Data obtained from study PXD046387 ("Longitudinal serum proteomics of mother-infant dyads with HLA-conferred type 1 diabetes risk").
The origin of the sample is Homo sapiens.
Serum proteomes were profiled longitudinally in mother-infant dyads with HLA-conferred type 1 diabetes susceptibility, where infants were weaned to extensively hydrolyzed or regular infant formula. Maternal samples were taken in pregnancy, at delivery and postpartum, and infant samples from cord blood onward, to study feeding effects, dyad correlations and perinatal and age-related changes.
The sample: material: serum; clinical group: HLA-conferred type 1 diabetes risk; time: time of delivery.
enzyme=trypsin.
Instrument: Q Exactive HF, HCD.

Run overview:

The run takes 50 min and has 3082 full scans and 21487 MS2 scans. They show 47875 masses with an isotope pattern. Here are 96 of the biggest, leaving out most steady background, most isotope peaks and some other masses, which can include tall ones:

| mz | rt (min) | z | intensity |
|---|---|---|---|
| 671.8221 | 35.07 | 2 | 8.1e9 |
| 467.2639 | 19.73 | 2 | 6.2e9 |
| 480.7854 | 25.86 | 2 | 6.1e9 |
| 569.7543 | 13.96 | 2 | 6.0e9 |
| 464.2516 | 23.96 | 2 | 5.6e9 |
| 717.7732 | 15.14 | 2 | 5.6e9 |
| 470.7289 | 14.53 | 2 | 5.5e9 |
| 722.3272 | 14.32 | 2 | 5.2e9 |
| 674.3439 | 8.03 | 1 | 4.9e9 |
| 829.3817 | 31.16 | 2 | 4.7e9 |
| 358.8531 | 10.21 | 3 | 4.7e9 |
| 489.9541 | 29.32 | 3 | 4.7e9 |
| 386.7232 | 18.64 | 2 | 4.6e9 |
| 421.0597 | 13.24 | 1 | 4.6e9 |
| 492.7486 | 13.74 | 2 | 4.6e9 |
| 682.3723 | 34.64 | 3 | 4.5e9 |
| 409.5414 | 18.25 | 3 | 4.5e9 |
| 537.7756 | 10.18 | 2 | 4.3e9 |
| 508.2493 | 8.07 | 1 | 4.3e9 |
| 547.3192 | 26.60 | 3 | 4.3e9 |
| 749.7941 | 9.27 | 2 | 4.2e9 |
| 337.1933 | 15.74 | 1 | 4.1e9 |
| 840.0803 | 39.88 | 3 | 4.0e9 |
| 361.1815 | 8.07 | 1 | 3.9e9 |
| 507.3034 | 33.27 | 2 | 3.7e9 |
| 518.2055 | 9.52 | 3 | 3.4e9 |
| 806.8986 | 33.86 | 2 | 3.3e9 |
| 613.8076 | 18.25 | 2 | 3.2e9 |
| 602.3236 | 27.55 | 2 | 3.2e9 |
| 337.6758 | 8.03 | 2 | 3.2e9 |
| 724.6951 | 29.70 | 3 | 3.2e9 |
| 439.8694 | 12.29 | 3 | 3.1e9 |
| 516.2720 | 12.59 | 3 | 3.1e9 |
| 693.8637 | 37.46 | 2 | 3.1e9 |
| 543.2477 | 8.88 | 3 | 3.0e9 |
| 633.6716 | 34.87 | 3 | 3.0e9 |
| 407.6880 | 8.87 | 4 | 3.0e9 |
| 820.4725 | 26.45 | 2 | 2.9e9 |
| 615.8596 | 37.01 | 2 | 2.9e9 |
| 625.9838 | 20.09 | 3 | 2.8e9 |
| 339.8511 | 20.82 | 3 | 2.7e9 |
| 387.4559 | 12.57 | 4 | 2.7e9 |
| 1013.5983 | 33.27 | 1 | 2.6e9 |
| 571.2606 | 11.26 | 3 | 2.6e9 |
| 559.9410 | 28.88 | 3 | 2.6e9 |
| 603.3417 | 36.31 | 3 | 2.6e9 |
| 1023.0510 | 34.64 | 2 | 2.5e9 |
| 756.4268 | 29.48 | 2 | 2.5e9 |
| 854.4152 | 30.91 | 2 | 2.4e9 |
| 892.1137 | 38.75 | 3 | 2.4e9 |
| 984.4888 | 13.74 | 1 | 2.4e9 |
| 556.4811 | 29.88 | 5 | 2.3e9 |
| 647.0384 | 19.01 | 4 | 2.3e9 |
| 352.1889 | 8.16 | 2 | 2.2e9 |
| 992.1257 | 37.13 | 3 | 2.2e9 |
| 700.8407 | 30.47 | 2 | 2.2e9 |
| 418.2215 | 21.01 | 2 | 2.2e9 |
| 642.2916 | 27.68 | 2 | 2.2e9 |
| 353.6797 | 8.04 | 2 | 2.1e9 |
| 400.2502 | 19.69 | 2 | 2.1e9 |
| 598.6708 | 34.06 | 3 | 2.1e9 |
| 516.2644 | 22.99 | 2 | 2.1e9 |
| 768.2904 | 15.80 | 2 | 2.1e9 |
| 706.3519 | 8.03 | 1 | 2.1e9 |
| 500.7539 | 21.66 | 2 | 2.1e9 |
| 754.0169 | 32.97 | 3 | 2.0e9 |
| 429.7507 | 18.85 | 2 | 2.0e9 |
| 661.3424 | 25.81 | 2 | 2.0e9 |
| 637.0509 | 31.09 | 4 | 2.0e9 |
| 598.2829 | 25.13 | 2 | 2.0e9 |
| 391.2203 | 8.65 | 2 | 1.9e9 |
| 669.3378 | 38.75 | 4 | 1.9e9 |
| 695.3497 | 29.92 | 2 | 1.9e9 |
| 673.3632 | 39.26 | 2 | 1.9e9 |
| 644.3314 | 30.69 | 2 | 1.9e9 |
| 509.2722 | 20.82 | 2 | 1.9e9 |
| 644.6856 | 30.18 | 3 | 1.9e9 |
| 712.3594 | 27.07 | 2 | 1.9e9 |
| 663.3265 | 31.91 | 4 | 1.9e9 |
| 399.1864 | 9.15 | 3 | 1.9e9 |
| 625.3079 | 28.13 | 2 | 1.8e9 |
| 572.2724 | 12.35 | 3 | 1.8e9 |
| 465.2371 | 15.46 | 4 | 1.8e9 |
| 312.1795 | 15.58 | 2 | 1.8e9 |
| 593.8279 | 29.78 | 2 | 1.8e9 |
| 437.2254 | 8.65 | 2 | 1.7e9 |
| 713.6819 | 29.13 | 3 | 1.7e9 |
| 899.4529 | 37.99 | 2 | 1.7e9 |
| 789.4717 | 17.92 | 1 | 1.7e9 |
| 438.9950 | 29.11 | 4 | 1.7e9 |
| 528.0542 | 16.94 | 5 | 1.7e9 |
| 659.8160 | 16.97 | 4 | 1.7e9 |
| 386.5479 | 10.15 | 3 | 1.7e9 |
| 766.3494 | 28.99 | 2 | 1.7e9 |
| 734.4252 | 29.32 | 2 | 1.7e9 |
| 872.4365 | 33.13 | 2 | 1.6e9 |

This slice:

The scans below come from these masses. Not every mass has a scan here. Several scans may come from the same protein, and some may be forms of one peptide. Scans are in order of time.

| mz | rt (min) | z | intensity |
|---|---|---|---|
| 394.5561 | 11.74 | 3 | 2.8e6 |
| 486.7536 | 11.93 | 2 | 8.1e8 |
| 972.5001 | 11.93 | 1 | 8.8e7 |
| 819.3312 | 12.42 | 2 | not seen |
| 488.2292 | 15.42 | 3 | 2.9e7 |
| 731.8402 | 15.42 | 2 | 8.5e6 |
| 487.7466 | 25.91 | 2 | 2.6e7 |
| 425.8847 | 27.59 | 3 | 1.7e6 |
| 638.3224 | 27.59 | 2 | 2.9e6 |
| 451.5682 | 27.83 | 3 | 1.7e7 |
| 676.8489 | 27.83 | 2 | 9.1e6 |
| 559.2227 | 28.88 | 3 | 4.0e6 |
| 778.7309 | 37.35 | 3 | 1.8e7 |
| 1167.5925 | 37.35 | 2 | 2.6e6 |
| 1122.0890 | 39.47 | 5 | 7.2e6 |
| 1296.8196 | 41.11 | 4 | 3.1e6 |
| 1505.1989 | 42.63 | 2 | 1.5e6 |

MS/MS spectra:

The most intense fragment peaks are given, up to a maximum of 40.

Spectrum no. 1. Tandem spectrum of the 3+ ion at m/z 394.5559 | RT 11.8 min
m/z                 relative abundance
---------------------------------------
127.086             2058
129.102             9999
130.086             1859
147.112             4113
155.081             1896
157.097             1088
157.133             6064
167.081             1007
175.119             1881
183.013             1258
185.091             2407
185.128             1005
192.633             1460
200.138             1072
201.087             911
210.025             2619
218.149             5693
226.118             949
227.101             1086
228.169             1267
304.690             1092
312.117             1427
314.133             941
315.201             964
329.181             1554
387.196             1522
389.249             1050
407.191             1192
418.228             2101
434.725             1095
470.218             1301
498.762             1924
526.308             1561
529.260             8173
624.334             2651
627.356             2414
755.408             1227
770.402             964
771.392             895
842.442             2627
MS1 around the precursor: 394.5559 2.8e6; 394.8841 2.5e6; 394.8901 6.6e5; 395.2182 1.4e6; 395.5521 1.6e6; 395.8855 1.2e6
Leading candidate: VKSPE(-h2o)LQAEAK
Est. probability: 80%
Could also be: other (confidence 20%)
From: Apolipoprotein A-II (APOA2, P02652), if the peptide is right
Peak assignments: y1-H2O at 129.102, y5-NH3 at 529.260, y2 at 218.149, y1 at 147.112, y4 at 418.228, y1-NH3 at 130.086, y3-H2O at 329.181, b2 at 228.169, y2-H2O at 200.138, b3 at 315.201, y7 at 770.402

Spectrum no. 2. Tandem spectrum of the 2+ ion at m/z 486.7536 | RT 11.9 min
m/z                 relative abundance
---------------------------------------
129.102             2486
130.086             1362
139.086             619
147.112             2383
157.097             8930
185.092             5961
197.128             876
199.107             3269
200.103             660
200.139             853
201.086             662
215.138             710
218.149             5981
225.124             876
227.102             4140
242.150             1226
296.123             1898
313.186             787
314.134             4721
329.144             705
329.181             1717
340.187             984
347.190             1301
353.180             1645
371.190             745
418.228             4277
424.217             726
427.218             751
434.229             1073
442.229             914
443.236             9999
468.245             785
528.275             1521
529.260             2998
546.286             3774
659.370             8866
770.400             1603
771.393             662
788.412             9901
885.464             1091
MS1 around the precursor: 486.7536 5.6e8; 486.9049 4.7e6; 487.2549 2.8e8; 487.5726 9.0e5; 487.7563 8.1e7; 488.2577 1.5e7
Leading candidate: SPELQAEAK
Est. probability: 99%
From: Apolipoprotein A-II (APOA2, P02652)
Peak assignments: y8++ at 443.236, y7 at 788.412, a2 at 157.097, y6 at 659.370, y2 at 218.149, b2 at 185.092, b3 at 314.134, y4 at 418.228, internal PE at 227.102, y5 at 546.286, internal PE-CO at 199.107, y5-NH3 at 529.260, y1-H2O at 129.102, y1 at 147.112, b3-H2O at 296.123, y3-H2O at 329.181, internal ELQ-H2O at 353.180, y7-H2O at 770.400, y5-H2O at 528.275, y1-NH3 at 130.086, y3 at 347.190, internal LQ at 242.150, y8 at 885.464, y8-H2O++ at 434.229, internal PEL at 340.187, internal ELQA at 442.229, y2-H2O at 200.139, internal LQA at 313.186, internal PELQ at 468.245, b4 at 427.218, internal ELQ at 371.190, internal QAE at 329.144, y7-NH3 at 771.393, internal AE at 201.086, internal QA at 200.103

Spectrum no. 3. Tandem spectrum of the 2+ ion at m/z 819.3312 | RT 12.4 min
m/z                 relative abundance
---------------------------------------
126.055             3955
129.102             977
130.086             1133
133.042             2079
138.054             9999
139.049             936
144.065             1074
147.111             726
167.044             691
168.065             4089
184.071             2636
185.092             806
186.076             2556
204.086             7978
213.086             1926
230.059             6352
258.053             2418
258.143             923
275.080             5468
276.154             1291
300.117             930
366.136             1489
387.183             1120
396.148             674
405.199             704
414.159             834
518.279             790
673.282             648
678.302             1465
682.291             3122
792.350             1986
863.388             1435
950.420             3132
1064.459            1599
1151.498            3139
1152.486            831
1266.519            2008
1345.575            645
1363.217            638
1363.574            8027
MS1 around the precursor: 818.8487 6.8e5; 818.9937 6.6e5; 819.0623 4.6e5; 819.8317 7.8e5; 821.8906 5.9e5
Leading candidate: C(cam)NPDSNSANC(cam)LEEK
Est. probability: 99%
From: Serglycin (SRGN, P10124)
Peak assignments: y12 at 1363.574, b2 at 275.080, y10 at 1151.498, y8 at 950.420, y12++ at 682.291, b2-NH3 at 258.053, a1 at 133.042, y11 at 1266.519, y6 at 792.350, internal PD at 213.086, y9 at 1064.459, y5 at 678.302, y7 at 863.388, y2 at 276.154, y1-NH3 at 130.086, y3-H2O at 387.183, y1-H2O at 129.102, internal PDS at 300.117, y2-H2O at 258.143, internal NPDS at 414.159, internal PD-CO at 185.092, y4 at 518.279, y1 at 147.111, y3 at 405.199, y12-H2O++ at 673.282, y12-H2O at 1345.575

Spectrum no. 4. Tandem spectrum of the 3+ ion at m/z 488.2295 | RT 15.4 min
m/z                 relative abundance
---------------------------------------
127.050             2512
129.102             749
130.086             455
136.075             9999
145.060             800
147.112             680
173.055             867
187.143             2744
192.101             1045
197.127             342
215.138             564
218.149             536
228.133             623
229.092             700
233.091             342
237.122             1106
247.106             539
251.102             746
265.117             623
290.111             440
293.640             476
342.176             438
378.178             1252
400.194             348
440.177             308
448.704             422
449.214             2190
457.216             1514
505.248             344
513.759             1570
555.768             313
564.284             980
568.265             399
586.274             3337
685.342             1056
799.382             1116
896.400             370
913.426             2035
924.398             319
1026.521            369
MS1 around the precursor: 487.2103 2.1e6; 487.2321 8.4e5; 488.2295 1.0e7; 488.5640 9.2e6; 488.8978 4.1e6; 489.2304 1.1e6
Leading candidate: GDYTLNNVHAC(cam)AK
Est. probability: 99%
From: Complement component C8 beta chain (C8B, P07358)
Peak assignments: Y immonium at 136.075, y5 at 586.274, internal TL-CO at 187.143, y4 at 449.214, y8 at 913.426, y9++ at 513.759, y8++ at 457.216, y3 at 378.178, y7 at 799.382, internal YT-CO at 237.122, y6 at 685.342, y10++ at 564.284, b2 at 173.055, a2 at 145.060, y1-H2O at 129.102, internal NN at 229.092, y1 at 147.112, internal YT at 265.117, internal LN at 228.133, internal TL at 215.138, internal YT-H2O at 247.106, y2 at 218.149, y5++ at 293.640, y1-NH3 at 130.086, internal LNN at 342.176, y8-NH3++ at 448.704, y8-NH3 at 896.400, y7++ at 400.194, y9-NH3++ at 505.248, internal TL-H2O at 197.127, y10-NH3++ at 555.768

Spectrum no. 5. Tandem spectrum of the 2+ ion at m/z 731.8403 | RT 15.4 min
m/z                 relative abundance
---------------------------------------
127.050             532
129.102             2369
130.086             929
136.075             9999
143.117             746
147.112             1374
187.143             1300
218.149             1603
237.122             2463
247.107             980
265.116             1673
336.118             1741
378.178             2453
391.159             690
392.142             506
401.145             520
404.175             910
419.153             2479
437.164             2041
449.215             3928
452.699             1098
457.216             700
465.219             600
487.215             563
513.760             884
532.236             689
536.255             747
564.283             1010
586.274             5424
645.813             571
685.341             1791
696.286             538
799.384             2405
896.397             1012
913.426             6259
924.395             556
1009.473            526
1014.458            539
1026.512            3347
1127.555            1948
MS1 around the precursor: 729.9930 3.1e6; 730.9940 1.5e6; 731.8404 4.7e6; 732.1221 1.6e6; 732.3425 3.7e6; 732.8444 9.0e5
Same neutral mass as scan 4, at another charge and at about the same time. Shared peaks include that scan's y4, y5, y6, y7, y8, y8++, y9++ and y10++.
Leading candidate: GDYTLNNVHAC(cam)AK
Est. probability: 99%
From: Complement component C8 beta chain (C8B, P07358)
Peak assignments: Y immonium at 136.075, y8 at 913.426, y5 at 586.274, y4 at 449.215, y9 at 1026.512, b4-H2O at 419.153, internal YT-CO at 237.122, y3 at 378.178, y7 at 799.384, y1-H2O at 129.102, b4 at 437.164, y10 at 1127.555, y6 at 685.341, b3 at 336.118, internal YT at 265.116, y2 at 218.149, y1 at 147.112, y8-NH3 at 896.397, y10++ at 564.283, internal YT-H2O at 247.107, y1-NH3 at 130.086, y9++ at 513.760, y8++ at 457.216, b5-H2O at 532.236, internal NNVH at 465.219, y11++ at 645.813, b9 at 1014.458

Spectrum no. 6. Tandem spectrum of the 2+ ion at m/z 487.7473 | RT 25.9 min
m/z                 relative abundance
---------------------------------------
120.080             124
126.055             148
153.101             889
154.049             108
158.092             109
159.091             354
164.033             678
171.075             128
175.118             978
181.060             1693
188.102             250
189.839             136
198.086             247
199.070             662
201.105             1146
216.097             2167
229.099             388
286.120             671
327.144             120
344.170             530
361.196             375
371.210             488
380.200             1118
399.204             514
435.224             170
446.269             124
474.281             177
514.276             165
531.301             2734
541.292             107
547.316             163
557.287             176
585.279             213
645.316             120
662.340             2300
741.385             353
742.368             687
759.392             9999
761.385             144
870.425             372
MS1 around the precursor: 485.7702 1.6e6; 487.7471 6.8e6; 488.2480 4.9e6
Leading candidate: SQPMGLWR
Est. probability: 99%
From: Zinc-alpha-2-glycoprotein (AZGP1, P25311)
Peak assignments: y6 at 759.392, y4 at 531.301, y5 at 662.340, b2 at 216.097, internal PM-CO at 201.105, y6++ at 380.200, y1 at 175.118, y6-NH3 at 742.368, internal PMG at 286.120, b2-NH3 at 199.070, y2-NH3 at 344.170, internal PMGL at 399.204, internal PM at 229.099, y2 at 361.196, y7-NH3 at 870.425, W immonium at 159.091, a2 at 188.102, b2-H2O at 198.086, internal PMGLW at 585.279, y3 at 474.281, y4-NH3 at 514.276, y5-NH3 at 645.316, y1-NH3 at 158.092

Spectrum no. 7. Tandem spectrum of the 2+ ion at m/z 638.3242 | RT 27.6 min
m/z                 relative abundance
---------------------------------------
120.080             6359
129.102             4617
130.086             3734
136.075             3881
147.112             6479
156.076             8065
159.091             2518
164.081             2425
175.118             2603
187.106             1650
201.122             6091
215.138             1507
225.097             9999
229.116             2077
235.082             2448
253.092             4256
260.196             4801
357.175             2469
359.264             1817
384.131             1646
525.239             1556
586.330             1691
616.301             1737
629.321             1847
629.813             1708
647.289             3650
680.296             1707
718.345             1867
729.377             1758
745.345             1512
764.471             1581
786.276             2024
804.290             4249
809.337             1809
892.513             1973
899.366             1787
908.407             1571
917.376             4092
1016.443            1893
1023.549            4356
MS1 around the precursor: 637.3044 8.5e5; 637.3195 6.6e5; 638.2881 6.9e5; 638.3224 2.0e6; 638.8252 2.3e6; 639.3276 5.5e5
Leading candidate: N(deam)HMQYEIVIK
Est. probability: 98%
From: Inter-alpha-trypsin inhibitor heavy chain H1 (ITIH1, P19827)
Peak assignments: a2 at 225.097, y1 at 147.112, y2 at 260.196, y1-H2O at 129.102, y8 at 1023.549, b2 at 253.092, b6 at 804.290, b7 at 917.376, Y immonium at 136.075, y1-NH3 at 130.086, b2-H2O at 235.082, y7 at 892.513, b8 at 1016.443, p-H2O++ at 629.321, y3 at 359.264, b7-H2O at 899.366, p-NH3++ at 629.813, b3 at 384.131

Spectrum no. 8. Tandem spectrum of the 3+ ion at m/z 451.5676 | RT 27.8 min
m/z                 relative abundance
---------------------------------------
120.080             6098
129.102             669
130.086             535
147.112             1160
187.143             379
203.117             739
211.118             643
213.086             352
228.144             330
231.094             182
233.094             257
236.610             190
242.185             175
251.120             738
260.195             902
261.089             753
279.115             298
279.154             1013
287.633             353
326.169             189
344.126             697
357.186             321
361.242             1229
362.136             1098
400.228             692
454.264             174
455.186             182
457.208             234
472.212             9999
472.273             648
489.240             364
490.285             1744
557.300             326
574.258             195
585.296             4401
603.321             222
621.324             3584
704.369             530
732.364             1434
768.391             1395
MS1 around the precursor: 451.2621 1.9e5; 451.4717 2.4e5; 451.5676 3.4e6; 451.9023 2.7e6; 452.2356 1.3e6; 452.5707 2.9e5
Leading candidate: AREDIFMETLK
Est. probability: 99%
From: Zinc-alpha-2-glycoprotein (AZGP1, P25311)
Peak assignments: b4 at 472.212, F immonium at 120.080, b5 at 585.296, y5 at 621.324, y4 at 490.285, b6 at 732.364, y6 at 768.391, y3 at 361.242, y1 at 147.112, internal MET at 362.136, y2 at 260.195, internal ME at 261.089, internal FM-CO at 251.120, internal MET-H2O at 344.126, y1-H2O at 129.102, y4-H2O at 472.273, b2-NH3 at 211.118, y1-NH3 at 130.086, a6 at 704.369, internal ET-H2O at 213.086, b2 at 228.144, a5 at 557.300, b3 at 357.186, internal FM at 279.115, internal ME-CO at 233.094, b4++ at 236.610, internal ET at 231.094, b4-NH3 at 455.186, y2-H2O at 242.185

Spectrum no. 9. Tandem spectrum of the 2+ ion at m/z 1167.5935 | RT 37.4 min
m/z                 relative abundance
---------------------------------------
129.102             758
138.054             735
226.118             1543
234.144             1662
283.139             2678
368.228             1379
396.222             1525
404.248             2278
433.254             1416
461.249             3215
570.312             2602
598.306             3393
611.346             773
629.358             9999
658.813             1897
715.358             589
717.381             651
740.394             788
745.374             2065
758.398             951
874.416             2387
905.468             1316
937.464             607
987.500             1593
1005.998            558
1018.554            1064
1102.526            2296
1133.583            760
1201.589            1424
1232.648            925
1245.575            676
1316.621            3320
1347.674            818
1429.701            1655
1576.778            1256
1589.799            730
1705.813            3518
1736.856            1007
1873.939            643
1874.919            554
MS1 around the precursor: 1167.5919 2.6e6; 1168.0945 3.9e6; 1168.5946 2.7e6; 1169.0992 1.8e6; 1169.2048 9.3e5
Leading candidate: (pyro)-QLVHHFEIDVDIFEPQGISK
Est. probability: 99%
From: Inter-alpha-trypsin inhibitor heavy chain H1 (ITIH1, P19827)
Peak assignments: y6 at 629.358, b14 at 1705.813, b5 at 598.306, b11 at 1316.621, b4 at 461.249, internal PQG at 283.139, a5 at 570.312, b7 at 874.416, b9 at 1102.526, y4 at 404.248, b6 at 745.374, b11++ at 658.813, y2 at 234.144, b12 at 1429.701, b8 at 987.500, internal PQ at 226.118, internal PQGI at 396.222, b10 at 1201.589, a4 at 433.254, y8 at 905.468, b13 at 1576.778, y9 at 1018.554, y15 at 1736.856, y7 at 758.398, y11 at 1232.648, y12 at 1347.674, y7-H2O at 740.394, y6-H2O at 611.346, y10 at 1133.583, y1-H2O at 129.102, y14 at 1589.799, a6 at 717.381, y16 at 1873.939, y16++ at 937.464, b12++ at 715.358, y17++ at 1005.998

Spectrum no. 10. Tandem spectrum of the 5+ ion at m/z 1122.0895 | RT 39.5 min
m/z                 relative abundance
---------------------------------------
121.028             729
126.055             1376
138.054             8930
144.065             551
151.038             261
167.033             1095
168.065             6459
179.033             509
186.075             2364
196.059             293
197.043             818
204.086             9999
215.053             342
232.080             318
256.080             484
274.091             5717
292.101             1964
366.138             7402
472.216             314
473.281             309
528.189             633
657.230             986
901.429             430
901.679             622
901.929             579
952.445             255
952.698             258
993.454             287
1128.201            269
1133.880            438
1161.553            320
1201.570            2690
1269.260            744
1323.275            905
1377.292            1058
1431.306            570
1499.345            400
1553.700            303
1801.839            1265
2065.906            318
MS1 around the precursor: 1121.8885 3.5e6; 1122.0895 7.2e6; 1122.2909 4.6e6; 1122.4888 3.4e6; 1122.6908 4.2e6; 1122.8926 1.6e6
Leading candidate: no confident match

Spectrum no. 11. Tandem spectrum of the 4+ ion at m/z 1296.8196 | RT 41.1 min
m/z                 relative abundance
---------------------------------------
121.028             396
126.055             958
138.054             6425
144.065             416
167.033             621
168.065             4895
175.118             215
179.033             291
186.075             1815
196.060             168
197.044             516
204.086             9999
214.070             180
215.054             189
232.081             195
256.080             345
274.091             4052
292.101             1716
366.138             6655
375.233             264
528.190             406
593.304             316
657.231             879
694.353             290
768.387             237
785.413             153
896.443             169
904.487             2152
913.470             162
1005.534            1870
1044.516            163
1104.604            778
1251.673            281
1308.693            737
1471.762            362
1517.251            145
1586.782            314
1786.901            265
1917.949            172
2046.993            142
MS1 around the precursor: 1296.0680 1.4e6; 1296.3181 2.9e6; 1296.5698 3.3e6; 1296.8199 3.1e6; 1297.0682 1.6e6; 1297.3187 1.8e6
Leading candidate: no peptide assigned

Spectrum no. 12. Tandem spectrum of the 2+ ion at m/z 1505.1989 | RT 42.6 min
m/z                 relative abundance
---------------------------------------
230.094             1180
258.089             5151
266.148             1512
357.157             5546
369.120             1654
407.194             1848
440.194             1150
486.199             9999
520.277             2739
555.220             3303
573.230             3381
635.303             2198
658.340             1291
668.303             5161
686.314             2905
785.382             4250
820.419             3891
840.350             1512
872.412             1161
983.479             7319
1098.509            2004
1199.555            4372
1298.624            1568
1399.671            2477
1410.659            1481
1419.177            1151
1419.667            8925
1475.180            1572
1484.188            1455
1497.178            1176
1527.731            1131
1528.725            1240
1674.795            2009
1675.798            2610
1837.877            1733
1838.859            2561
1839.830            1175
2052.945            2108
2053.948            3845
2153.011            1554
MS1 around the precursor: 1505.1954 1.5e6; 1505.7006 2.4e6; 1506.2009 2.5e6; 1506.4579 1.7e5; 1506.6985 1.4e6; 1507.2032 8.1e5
Leading candidate: unassigned

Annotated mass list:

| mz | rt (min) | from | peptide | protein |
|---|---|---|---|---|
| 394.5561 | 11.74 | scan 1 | VKSPE(-h2o)LQAEAK (uncertain) | APOA2, if the peptide is right |
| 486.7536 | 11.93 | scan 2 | SPELQAEAK | APOA2 |
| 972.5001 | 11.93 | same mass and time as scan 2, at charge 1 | SPELQAEAK | APOA2 |
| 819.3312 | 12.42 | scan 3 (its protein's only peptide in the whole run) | C(cam)NPDSNSANC(cam)LEEK | SRGN (rests on one peptide) |
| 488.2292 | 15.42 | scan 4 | GDYTLNNVHAC(cam)AK | C8B |
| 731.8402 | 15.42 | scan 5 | GDYTLNNVHAC(cam)AK | C8B |
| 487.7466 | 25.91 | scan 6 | SQPMGLWR | AZGP1 |
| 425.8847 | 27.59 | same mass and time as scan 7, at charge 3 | N(deam)HMQYEIVIK | ITIH1 |
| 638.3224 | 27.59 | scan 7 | N(deam)HMQYEIVIK | ITIH1 |
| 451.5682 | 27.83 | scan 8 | AREDIFMETLK | AZGP1 |
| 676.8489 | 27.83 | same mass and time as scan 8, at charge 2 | AREDIFMETLK | AZGP1 |
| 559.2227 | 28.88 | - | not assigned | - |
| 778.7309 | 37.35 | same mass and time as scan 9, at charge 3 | (pyro)-QLVHHFEIDVDIFEPQGISK | ITIH1 |
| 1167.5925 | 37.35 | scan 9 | (pyro)-QLVHHFEIDVDIFEPQGISK | ITIH1 |
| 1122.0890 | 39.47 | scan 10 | not assigned | - |
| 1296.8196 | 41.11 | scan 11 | not assigned | - |
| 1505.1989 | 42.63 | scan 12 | not assigned | - |

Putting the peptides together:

- Scans 6 and 8: 2 peptides of Zinc-alpha-2-glycoprotein (AZGP1, P25311). These scans cover residues 68-75 and 92-102 of its 298 residues.
- Scans 7 and 9: 2 peptides of Inter-alpha-trypsin inhibitor heavy chain H1 (ITIH1, P19827). These scans cover residues 171-180 and 185-204 of its 911 residues.